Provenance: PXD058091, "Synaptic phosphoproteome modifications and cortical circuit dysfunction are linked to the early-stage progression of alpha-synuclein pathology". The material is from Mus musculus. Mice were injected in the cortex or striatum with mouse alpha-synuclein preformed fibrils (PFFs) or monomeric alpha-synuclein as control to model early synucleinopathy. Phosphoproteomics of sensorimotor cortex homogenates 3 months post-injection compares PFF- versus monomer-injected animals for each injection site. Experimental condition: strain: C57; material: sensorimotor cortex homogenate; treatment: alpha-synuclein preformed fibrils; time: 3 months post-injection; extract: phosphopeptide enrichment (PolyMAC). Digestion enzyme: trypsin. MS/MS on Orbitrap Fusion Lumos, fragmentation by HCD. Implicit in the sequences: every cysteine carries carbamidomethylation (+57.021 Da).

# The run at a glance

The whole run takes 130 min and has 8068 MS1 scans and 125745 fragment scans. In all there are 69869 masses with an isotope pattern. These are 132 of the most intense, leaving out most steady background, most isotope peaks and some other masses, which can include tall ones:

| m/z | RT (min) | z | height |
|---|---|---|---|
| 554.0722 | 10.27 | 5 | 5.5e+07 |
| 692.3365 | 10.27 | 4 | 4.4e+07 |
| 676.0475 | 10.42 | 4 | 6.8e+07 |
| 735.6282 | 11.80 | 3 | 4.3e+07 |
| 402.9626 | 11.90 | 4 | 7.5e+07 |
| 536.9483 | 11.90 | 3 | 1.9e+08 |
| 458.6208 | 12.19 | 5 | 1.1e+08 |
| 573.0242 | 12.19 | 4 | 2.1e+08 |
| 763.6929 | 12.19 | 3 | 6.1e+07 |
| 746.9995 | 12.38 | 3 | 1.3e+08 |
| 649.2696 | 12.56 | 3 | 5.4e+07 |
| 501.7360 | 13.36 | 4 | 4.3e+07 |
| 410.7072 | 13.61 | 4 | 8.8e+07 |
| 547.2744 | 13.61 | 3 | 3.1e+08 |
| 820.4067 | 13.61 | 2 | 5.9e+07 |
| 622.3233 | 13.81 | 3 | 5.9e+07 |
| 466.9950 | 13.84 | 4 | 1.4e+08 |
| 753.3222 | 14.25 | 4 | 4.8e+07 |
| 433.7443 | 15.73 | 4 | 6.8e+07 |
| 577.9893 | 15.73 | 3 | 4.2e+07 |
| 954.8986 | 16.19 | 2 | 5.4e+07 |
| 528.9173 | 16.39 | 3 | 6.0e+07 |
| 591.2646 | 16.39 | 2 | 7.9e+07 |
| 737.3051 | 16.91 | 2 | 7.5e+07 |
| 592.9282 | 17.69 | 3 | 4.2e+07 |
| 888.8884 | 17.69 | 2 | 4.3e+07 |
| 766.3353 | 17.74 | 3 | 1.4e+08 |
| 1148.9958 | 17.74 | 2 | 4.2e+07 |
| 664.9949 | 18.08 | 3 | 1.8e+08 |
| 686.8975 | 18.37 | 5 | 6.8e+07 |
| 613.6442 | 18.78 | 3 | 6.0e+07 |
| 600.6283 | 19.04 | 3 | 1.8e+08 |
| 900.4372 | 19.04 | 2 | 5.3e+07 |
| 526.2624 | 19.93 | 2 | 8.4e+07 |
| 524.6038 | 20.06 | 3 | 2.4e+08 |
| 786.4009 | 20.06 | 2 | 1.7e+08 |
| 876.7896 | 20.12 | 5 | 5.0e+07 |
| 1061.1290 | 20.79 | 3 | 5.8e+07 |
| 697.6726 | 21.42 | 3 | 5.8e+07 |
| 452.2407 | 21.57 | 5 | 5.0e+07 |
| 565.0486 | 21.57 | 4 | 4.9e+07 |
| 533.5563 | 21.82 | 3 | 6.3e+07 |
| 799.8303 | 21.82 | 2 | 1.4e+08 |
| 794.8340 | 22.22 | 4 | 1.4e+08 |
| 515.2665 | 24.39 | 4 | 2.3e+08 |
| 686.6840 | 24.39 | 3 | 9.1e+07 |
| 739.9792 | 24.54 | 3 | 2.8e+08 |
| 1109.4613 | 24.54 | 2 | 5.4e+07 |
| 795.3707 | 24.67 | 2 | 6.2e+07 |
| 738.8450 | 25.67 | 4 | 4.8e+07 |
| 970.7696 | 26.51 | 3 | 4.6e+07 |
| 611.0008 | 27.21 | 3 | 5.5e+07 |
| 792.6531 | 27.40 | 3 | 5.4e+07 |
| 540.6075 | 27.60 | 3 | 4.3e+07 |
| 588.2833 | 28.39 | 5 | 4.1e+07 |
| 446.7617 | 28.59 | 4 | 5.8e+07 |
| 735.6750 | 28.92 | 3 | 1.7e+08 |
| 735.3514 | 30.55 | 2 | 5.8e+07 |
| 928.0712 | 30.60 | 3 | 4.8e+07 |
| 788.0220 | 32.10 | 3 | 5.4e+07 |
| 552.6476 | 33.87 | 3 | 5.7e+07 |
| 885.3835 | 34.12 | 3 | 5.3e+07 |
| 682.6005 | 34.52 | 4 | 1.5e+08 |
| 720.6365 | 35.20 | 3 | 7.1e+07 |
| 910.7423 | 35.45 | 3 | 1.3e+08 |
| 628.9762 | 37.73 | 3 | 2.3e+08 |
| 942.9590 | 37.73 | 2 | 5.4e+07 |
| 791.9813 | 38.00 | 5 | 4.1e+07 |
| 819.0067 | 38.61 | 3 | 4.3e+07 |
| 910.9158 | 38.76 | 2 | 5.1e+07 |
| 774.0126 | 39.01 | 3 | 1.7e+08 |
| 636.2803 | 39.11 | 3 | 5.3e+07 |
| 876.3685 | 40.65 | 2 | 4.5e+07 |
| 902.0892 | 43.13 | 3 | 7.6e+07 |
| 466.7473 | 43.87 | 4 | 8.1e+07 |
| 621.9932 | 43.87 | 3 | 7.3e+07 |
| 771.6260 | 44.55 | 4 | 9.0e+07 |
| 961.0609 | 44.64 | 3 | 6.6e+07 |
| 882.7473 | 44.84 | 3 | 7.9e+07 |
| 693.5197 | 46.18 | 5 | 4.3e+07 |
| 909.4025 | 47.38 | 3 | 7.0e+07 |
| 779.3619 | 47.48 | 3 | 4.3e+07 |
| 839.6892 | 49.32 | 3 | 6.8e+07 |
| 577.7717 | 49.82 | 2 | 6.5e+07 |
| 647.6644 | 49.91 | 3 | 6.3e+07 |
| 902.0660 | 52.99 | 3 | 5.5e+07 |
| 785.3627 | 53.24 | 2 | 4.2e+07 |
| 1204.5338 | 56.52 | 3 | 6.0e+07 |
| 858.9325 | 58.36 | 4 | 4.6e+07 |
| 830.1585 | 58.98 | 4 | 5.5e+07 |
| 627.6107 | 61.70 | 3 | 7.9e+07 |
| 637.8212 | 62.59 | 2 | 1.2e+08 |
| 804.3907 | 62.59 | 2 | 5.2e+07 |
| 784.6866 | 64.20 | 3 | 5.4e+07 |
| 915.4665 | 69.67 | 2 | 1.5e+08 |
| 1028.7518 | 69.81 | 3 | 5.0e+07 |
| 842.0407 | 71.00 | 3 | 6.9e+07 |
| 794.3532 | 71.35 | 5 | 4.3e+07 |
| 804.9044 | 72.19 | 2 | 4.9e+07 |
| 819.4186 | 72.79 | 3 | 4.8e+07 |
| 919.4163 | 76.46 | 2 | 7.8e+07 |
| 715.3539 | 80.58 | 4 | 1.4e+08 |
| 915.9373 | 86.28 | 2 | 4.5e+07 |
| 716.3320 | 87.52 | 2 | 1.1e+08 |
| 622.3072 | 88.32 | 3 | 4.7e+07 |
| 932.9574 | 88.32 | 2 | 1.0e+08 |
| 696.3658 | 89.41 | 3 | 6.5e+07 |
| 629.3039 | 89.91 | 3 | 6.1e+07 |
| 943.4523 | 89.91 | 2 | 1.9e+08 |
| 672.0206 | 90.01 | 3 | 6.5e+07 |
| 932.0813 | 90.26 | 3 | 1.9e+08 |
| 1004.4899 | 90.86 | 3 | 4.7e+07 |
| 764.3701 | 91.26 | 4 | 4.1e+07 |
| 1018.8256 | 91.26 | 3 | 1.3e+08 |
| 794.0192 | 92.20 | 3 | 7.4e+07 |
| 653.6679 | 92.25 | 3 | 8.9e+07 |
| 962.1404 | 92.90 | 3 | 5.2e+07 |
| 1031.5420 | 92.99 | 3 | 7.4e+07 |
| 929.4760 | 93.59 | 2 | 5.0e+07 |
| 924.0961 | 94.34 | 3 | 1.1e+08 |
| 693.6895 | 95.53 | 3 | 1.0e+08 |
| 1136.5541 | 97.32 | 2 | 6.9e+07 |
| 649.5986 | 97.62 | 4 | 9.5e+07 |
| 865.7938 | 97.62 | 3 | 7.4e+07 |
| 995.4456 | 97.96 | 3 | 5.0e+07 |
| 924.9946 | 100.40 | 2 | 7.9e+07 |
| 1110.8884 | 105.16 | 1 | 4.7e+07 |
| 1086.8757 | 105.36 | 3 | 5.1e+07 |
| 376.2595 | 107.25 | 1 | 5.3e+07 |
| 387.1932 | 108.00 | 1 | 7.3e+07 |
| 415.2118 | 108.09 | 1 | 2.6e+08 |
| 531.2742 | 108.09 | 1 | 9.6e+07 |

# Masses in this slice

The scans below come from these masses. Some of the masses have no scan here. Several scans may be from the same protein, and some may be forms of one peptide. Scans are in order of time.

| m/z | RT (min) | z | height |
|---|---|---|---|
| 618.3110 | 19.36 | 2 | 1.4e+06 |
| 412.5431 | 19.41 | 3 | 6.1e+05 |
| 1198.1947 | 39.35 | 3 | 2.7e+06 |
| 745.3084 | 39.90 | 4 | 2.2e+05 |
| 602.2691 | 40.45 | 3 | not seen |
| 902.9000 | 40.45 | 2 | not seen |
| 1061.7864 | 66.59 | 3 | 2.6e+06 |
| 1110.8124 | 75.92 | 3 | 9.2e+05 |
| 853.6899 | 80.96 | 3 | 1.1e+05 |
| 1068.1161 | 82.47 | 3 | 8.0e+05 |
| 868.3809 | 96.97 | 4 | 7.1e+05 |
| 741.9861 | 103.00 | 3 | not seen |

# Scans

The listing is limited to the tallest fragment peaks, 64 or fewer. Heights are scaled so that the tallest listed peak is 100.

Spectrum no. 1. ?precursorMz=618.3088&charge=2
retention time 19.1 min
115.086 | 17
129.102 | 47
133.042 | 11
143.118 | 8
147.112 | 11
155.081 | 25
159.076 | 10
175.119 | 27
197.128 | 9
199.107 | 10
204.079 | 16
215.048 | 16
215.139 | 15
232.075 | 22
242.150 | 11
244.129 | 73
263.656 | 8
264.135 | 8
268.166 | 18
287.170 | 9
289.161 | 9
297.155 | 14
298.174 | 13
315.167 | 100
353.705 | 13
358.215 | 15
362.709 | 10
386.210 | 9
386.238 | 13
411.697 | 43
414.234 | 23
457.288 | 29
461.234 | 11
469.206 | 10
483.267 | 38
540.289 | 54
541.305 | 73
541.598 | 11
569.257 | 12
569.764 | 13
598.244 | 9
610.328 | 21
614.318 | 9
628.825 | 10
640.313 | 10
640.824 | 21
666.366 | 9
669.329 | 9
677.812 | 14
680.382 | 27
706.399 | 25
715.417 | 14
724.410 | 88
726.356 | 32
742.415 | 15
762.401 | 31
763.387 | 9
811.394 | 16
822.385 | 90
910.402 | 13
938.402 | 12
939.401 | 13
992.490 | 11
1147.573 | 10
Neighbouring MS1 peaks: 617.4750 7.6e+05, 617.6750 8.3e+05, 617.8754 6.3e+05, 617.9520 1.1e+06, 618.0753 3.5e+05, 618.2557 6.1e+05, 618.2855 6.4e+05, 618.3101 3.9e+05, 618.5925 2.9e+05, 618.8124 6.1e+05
Matched peaks: 175.12 (y1 +R), 457.29 (y4 +PKG), 822.39 (y7 +PTS(ph)), 411.70 (y7++), 461.23 (y8++ +V), 992.49 (y9 +A), 244.13 (b3 +SGV), 315.17 (b4 +A), 414.23 (b5 +V), 724.41 (y7-H3PO4), 362.71 (y7-H3PO4++), 297.16 (b4-H2O), 287.17 (a4), 386.24 (a5), 268.17 (internal AVP), 298.17 (internal VPT)
Peptide: SGVAVPTS(ph)PKGR
Est. probability: 0.85
Close rivals: SGVAVPT(ph)SPKGR, 0.05
The site of the modification is ambiguous.

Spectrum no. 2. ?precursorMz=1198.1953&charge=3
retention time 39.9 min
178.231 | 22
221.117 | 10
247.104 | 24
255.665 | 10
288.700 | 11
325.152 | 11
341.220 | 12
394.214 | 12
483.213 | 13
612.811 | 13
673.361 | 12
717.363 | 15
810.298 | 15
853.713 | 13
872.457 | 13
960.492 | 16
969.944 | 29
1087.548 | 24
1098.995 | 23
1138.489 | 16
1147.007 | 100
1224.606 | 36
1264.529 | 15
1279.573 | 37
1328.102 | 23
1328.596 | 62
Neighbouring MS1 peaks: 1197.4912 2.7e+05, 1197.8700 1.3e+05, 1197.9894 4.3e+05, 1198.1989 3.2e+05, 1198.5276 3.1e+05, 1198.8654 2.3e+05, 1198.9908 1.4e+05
Matched peaks: 673.36 (y7), 872.46 (y9 +AQ), 1087.55 (y12 +GSA), 1224.61 (y13 +H), 612.81 (y13++), 969.94 (y19++), 1147.01 (y22++ +PPC), 1279.57 (y25++ +PPA), 1328.10 (y26++ +P), 1138.49 (y22-NH3++), 325.15 (b4-H3PO4), 1328.60 (y26++ M+1)
Peptide: GT(ph)PSGTPATSPPPAPPCPQDDCVHGSAAQASATAPR as its M+1 isotope
Est. probability: 0.25
Close rivals: GTPSGT(ph)PATSPPPAPPCPQDDCVHGSAAQASATAPR as its M+1 isotope, 0.25; GTPSGTPATS(ph)PPPAPPCPQDDCVHGSAAQASATAPR as its M+1 isotope, 0.20; GTPS(ph)GTPATSPPPAPPCPQDDCVHGSAAQASATAPR as its M+1 isotope, 0.10
The site of the modification is ambiguous.

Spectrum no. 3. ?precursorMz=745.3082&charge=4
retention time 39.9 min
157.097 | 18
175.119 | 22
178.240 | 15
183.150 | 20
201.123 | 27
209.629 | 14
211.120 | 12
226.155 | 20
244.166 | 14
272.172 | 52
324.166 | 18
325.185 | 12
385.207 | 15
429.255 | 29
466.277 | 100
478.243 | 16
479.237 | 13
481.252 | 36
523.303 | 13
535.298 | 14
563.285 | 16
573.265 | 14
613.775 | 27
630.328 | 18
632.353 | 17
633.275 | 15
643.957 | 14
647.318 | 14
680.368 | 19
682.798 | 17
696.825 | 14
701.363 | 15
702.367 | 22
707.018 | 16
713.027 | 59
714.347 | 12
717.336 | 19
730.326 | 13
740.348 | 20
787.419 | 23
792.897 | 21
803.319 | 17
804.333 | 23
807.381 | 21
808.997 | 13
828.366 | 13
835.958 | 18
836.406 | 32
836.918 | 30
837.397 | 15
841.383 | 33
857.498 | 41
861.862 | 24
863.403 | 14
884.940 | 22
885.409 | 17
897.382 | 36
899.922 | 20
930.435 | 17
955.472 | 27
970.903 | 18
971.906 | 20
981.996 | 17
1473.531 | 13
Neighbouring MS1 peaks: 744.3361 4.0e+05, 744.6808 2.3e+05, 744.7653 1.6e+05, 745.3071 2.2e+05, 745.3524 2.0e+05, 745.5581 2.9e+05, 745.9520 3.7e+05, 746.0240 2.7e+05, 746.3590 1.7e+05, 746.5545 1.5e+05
Matched peaks: 175.12 (y1 +R), 209.63 (y3++ +SR), 647.32 (y5 +ND), 324.17 (y5++), 613.78 (y10++), 804.33 (y13++ +DEH), 861.86 (y14++ +D), 897.38 (y15++ +A), 970.90 (y16++ +F), 325.19 (b3-H2O)
Peptide: VKDIGS(ph)ENDFADDEHSTFEDNDSRR
Est. probability: 0.90
Close rivals: nothing close

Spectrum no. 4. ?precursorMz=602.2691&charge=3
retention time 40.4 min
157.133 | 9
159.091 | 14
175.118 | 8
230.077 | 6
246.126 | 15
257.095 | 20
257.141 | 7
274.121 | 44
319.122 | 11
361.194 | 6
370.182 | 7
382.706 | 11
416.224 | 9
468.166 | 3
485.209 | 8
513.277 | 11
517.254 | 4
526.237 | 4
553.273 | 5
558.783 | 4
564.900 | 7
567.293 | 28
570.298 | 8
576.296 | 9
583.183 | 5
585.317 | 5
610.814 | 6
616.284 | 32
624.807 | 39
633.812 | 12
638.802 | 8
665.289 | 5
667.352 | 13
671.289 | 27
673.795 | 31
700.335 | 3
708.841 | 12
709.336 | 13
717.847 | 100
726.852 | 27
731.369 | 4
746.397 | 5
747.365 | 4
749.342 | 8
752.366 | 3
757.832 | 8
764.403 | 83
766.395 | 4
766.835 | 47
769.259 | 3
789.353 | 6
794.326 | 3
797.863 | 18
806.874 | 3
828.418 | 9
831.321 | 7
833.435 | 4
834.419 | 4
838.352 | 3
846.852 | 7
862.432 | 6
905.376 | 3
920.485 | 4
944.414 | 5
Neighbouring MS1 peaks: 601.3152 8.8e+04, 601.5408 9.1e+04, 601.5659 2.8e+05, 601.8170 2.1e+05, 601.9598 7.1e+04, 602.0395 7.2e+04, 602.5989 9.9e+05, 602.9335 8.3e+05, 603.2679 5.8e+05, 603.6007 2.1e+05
Matched peaks: 175.12 (y1 +R), 416.22 (y4 +PGS), 513.28 (y5 +P), 257.14 (y5++), 570.30 (y6 +G), 667.35 (y7 +P), 764.40 (y8 +P), 382.71 (y8++), 616.28 (y12++), 274.12 (b2 +LC), 553.27 (y6-NH3), 746.40 (y8-H2O), 567.29 (y12-H3PO4++), 757.83 (y14-NH3++), 246.13 (a2), 159.09 (Imm-W)
Peptide: LCWNGSRS(ph)PPGPPGSR
Est. probability: 0.80
Close rivals: LCWNGS(ph)RSPPGPPGSR, 0.15
The site of the modification is ambiguous.

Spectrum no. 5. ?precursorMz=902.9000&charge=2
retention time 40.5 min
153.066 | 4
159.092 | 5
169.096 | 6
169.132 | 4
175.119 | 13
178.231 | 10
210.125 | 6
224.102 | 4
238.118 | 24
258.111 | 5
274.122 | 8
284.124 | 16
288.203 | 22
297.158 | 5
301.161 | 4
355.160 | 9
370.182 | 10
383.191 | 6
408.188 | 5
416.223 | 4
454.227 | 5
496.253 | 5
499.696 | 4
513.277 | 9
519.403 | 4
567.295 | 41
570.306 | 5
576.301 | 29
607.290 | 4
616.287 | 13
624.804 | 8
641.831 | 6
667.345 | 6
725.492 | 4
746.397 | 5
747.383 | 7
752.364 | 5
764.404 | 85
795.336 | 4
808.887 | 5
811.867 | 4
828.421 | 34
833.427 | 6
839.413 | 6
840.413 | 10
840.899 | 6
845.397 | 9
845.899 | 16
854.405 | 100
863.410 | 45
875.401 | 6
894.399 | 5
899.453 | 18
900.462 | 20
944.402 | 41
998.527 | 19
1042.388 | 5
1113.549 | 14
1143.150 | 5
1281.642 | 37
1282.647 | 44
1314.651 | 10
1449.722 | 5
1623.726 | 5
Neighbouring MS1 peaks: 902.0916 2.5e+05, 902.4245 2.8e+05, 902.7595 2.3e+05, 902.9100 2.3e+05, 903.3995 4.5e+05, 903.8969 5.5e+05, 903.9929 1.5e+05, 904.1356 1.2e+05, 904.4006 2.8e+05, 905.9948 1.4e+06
Matched peaks: 175.12 (y1 +R), 416.22 (y4 +PGS), 513.28 (y5 +P), 570.31 (y6 +G), 667.35 (y7 +P), 764.40 (y8 +P), 616.29 (y12++), 274.12 (b2 +LC), 301.16 (y3-H2O), 496.25 (y5-NH3), 746.40 (y8-H2O), 747.38 (y8-NH3), 833.43 (y9-H3PO4), 567.30 (y12-H3PO4++), 894.40 (precursor-NH3++), 159.09 (Imm-W)
Peptide: LCWNGSRS(ph)PPGPPGSR
Est. probability: 0.95
Close rivals: nothing close

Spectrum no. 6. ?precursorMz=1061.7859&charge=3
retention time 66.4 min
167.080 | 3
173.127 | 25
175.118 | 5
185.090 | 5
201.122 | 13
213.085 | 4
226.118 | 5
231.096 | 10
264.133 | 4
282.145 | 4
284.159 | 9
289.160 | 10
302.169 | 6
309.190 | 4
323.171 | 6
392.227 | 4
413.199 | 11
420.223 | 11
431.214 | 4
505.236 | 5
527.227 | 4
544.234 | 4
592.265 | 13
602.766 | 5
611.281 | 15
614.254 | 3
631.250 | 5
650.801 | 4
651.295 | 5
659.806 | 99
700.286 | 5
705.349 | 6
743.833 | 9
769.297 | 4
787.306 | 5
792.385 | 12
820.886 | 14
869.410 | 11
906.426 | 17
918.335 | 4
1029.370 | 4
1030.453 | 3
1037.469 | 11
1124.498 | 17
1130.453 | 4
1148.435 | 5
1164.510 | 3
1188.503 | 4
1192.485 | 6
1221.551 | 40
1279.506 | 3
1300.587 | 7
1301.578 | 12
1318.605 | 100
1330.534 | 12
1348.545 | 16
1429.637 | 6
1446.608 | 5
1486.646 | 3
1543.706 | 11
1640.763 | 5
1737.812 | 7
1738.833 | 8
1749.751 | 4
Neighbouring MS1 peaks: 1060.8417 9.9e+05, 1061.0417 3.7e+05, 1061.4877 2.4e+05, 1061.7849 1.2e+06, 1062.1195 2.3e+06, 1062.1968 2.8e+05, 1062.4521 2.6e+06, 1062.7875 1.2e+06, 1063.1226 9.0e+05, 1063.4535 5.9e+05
Matched peaks: 175.12 (y1 +R), 289.16 (y2 +N), 505.24 (y4 +SE), 592.27 (y5 +S), 705.35 (y6 +L), 792.39 (y7 +S), 906.43 (y8 +N), 1037.47 (y9 +M), 1124.50 (y10 +S), 1221.55 (y11 +P), 611.28 (y11++), 1318.61 (y12 +P), 659.81 (y12++), 1543.71 (y14 +PQ), 1640.76 (y15 +P), 820.89 (y15++), 1737.81 (y16 +P), 869.41 (y16++), 201.12 (b2 +SL), 302.17 (b3 +T), 431.21 (b4 +E), 1192.49 (b11), 1279.51 (b12 +S), 602.77 (y11-NH3++), 1300.59 (y12-H2O), 1301.58 (y12-NH3), 650.80 (y12-H2O++), 651.30 (y12-NH3++), 1429.64 (y13-NH3), 284.16 (b3-H2O), 413.20 (b4-H2O), 544.23 (b5-H2O), 631.25 (b12-H2O++), 1348.55 (b13-H3PO4), 1130.45 (b21-H2O++), 173.13 (a2), 167.08 (internal PS-H2O), 185.09 (internal PS), 213.09 (internal TE-H2O), 226.12 (internal PQ), 231.10 (internal TE), 264.13 (internal PPS-H2O), 282.15 (internal PPS), 323.17 (internal PPQ), 420.22 (internal PPPQ), 527.23 (internal PPSMN), 614.25 (internal PPSMNS)
Peptide: SLTEMSSDFGHSS(ph)PPPQPPSMNSLSSENR
Est. probability: 0.80
Close rivals: SLTEMSSDFGHS(ph)SPPPQPPSMNSLSSENR, 0.10
The site of the modification is ambiguous.

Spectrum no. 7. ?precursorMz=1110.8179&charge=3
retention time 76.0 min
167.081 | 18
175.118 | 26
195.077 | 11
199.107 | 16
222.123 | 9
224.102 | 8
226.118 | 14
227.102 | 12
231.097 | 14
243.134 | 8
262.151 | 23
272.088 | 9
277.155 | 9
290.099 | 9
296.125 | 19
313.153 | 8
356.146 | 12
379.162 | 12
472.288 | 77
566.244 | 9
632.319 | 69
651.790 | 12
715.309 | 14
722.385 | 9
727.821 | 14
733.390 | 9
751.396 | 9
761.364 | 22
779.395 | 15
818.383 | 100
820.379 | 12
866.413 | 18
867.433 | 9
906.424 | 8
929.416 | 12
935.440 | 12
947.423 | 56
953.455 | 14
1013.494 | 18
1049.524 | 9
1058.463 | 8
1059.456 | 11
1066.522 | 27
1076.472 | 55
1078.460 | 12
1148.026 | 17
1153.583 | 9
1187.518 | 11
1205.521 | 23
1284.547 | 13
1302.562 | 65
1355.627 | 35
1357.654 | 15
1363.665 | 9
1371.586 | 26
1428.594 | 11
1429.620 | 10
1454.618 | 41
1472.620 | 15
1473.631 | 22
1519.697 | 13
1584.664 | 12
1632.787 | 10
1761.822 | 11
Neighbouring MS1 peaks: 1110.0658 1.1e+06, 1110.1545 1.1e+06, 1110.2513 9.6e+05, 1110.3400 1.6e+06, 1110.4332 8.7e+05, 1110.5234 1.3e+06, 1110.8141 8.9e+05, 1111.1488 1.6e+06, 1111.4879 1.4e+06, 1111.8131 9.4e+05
Matched peaks: 175.12 (y1 +R), 262.15 (y2 +S), 472.29 (y4 +PL), 761.36 (y6 +EC), 818.38 (y7 +G), 947.42 (y8 +E), 1076.47 (y9 +E), 1205.52 (y10 +E), 1302.56 (y11 +P), 651.79 (y11++), 632.32 (b6), 779.40 (b7 +F), 866.41 (b8 +S), 953.46 (b9 +S), 1066.52 (b10 +L), 1153.58 (b11 +S), 1355.63 (b13 +SD), 929.42 (y8-H2O), 1058.46 (y9-H2O), 1059.46 (y9-NH3), 1187.52 (y10-H2O), 1284.55 (y11-H2O), 1371.59 (y12-H3PO4), 1472.62 (y13-H3PO4), 935.44 (b9-H2O), 1049.52 (b10-NH3), 1429.62 (b26-H3PO4++), 751.40 (a7), 199.11 (internal PE-CO), 227.10 (internal PE), 231.10 (internal ET), 243.13 (internal LE), 272.09 (internal SSD-H2O), 277.16 (internal YL), 290.10 (internal SSD), 356.15 (internal PEE), 1473.63 (y13-H3PO4 M+1)
Peptide: KISSESFSSLSSDYLETS(ph)PEEEGECPLSR
Est. probability: 0.95
Close rivals: nothing close

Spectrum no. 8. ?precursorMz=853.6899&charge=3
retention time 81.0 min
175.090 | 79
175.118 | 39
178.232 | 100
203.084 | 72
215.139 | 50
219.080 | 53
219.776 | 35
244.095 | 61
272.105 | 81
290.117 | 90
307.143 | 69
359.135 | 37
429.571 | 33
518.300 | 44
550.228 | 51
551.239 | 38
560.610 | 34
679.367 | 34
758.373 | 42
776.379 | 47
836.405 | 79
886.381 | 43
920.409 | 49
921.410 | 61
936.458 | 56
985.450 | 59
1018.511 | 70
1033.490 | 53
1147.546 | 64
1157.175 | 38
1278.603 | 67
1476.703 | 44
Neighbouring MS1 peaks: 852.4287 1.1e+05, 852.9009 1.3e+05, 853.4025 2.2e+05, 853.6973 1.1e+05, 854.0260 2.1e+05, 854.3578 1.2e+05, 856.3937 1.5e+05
Matched peaks: 518.30 (y4), 776.38 (y6 +EE), 1018.51 (y8 +EL), 1147.55 (y9 +E), 1278.60 (y10 +M), 203.08 (b2 +AM), 290.12 (b3 +S), 758.37 (y6-H2O), 985.45 (y16-H3PO4++), 272.11 (b3-H2O), 175.09 (a2), 219.08 (internal MS)
Peptide: AMSMAS(ph)ILT(ph)NTMEELEESRQK
Est. probability: 0.75
Close rivals: AMSMAS(ph)ILTNT(ph)MEELEESRQK, 0.05
The site of the modification is ambiguous.

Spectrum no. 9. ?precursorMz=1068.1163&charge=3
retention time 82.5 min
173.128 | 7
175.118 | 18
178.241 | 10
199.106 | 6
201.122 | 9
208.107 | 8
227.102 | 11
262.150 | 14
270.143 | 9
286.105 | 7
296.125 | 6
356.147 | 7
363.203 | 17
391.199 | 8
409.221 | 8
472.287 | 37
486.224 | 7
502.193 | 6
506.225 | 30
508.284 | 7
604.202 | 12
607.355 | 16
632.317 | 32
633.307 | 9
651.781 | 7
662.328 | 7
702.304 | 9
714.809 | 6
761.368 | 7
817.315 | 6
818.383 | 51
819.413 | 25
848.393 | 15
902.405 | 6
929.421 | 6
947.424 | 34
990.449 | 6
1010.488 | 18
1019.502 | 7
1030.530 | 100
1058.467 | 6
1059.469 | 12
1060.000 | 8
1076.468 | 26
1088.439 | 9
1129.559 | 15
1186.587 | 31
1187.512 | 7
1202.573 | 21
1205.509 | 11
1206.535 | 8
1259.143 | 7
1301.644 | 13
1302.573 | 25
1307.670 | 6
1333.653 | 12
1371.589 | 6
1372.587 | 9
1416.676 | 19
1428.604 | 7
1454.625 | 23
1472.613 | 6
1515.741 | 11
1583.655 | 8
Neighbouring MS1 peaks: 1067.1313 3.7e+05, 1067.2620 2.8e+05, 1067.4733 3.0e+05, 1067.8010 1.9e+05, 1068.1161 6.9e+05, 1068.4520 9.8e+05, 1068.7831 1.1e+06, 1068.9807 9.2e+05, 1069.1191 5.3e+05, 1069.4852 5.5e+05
Relative to scan 7, this peptide measures about 128.10 Da lighter. The peaks in common include scan 7's y2, y4, y7, y8, y9, y10, y11 and y11++.
Matched peaks: 175.12 (y1 +R), 262.15 (y2 +S), 472.29 (y4 +PL), 632.32 (y5 +C), 818.38 (y7 +GE), 947.42 (y8 +E), 1076.47 (y9 +E), 1205.51 (y10 +E), 1302.57 (y11 +P), 651.78 (y11++), 201.12 (b2 +IS), 929.42 (y8-H2O), 1371.59 (y12-H3PO4), 270.14 (b3-H2O), 1372.59 (b13-H2O), 173.13 (a2), 356.15 (internal PEE)
Peptide: ISSESFSSLSSDYLETS(ph)PEEEGECPLSR
Est. probability: 0.55
Close rivals: ISS(ph)ESFSSLSSDYLETSPEEEGECPLSR, 0.05; ISSES(ph)FSSLSSDYLETSPEEEGECPLSR, 0.05; ISSESFS(ph)SLSSDYLETSPEEEGECPLSR, 0.05
The site of the modification is ambiguous.

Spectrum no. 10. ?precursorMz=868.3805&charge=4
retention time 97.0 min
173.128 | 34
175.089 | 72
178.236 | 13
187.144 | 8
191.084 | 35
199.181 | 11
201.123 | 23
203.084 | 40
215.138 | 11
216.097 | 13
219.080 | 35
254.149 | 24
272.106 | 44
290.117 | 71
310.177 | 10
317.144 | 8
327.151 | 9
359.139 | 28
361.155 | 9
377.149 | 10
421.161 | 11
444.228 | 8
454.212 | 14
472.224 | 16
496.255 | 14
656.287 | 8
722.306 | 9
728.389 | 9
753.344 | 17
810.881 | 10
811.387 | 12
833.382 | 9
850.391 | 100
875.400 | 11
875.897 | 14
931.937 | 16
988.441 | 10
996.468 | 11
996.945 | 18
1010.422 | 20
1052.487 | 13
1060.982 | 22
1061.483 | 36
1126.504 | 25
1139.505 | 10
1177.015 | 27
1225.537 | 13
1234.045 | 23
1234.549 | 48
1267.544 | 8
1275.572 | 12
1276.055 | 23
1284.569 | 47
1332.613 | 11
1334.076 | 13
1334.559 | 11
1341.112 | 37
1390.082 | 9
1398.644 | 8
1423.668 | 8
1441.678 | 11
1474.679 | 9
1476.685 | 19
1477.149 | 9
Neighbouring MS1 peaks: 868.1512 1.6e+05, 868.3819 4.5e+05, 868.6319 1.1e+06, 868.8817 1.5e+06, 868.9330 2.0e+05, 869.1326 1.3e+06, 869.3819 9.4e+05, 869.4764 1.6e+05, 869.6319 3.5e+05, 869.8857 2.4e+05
Matched peaks: 310.18 (y2 +YK), 496.26 (y3 +W), 656.29 (y4 +C), 753.34 (y5 +P), 850.39 (y6 +P), 1010.42 (y7 +C), 203.08 (b2 +AM), 290.12 (b3 +S), 421.16 (b4 +M), 810.88 (y12-H3PO4++), 875.40 (y13-H3PO4++), 931.94 (y14-H3PO4++), 996.47 (y15-H3PO4++), 1060.98 (y16-H3PO4++), 1126.50 (y17-H3PO4++), 1177.02 (y18-H3PO4++), 1234.05 (y19-H3PO4++), 1284.57 (y20-H3PO4++), 1341.11 (y21-H3PO4++), 1476.69 (y24-H3PO4++), 272.11 (b3-H2O), 1234.55 (b12-H2O), 175.09 (a2), 173.13 (internal SI-CO), 187.14 (internal LT-CO), 191.08 (internal MS-CO), 201.12 (internal SI), 215.14 (internal LT), 216.10 (internal TN), 219.08 (internal MS), 317.14 (internal TNT), 377.15 (internal SMAS), 811.39 (y12-H3PO4++ M+1), 875.90 (y13-H3PO4++ M+1), 1061.48 (y16-H3PO4++ M+1)
Peptide: AMSMASILTNTMEELEES(ph)RQKCPPCWYK
Est. probability: 0.99
Close rivals: nothing close

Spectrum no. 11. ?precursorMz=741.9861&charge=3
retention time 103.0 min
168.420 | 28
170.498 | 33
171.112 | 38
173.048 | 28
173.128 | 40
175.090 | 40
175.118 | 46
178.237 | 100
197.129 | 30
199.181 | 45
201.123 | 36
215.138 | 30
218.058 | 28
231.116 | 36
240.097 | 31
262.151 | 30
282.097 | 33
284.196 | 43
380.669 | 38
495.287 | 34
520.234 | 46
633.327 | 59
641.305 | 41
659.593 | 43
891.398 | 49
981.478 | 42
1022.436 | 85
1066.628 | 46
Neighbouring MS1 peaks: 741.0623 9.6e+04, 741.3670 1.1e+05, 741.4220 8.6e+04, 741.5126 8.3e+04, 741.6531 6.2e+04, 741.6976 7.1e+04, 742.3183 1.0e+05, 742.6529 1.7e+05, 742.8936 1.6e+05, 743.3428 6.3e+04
Matched peaks: 175.12 (y1 +R), 262.15 (y2 +S), 520.23 (y4 +EE), 633.33 (y5 +L), 891.40 (y7 +EE), 1022.44 (y8 +M), 175.09 (a2)
Peptide: AMSMAS(ph)ILTNTMEELEESR as its M+1 isotope
Est. probability: 0.35
Close rivals: AMS(ph)MASILTNTMEELEESR as its M+1 isotope, 0.25; AMSMASILT(ph)NTMEELEESR as its M+1 isotope, 0.20; AMSMASILTNT(ph)MEELEESR as its M+1 isotope, 0.05
The site of the modification is ambiguous.

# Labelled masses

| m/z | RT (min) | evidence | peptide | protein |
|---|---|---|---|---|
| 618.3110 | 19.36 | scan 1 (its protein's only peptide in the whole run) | SGVAVPTS(ph)PKGR (site uncertain) | Pdcd4 (rests on one peptide) |
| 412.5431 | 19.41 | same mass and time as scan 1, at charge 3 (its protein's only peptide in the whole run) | SGVAVPTS(ph)PKGR (site uncertain) | Pdcd4 (rests on one peptide) |
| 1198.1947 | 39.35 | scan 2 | GT(ph)PSGTPATSPPPAPPCPQDDCVHGSAAQASATAPR as its M+1 isotope (site uncertain) | Tsc1 |
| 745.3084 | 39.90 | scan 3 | VKDIGS(ph)ENDFADDEHSTFEDNDSRR | Scn2a |
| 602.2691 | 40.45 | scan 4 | LCWNGSRS(ph)PPGPPGSR (site uncertain) | Gucy1a2 |
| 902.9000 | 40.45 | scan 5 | LCWNGSRS(ph)PPGPPGSR | Gucy1a2 |
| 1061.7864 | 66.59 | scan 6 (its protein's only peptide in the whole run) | SLTEMSSDFGHSS(ph)PPPQPPSMNSLSSENR (site uncertain) | Cyld (rests on one peptide) |
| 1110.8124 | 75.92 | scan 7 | KISSESFSSLSSDYLETS(ph)PEEEGECPLSR | Gucy1a2 |
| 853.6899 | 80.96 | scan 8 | AMSMAS(ph)ILT(ph)NTMEELEESRQK (site uncertain) | Scn2a |
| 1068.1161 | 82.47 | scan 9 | ISSESFSSLSSDYLETS(ph)PEEEGECPLSR (uncertain) | Gucy1a2, if the peptide is right |
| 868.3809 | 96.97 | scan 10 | AMSMASILTNTMEELEES(ph)RQKCPPCWYK | Scn2a |
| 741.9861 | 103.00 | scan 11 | AMSMAS(ph)ILTNTMEELEESR as its M+1 isotope (site uncertain) | Scn2a |

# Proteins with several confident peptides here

- Scans 3, 8, 10 and 11: 4 peptides of Sodium channel protein type 2 subunit alpha (Scn2a, B1AWN6). These scans cover residues 584-608 and 705-732 of its 2006 residues.
- Scans 4, 5 and 7: 2 peptides of Guanylate cyclase soluble subunit alpha-2 (Gucy1a2, F8VQK3). These scans cover residues 5-49 of its 730 residues. Scan 9 may belong here too.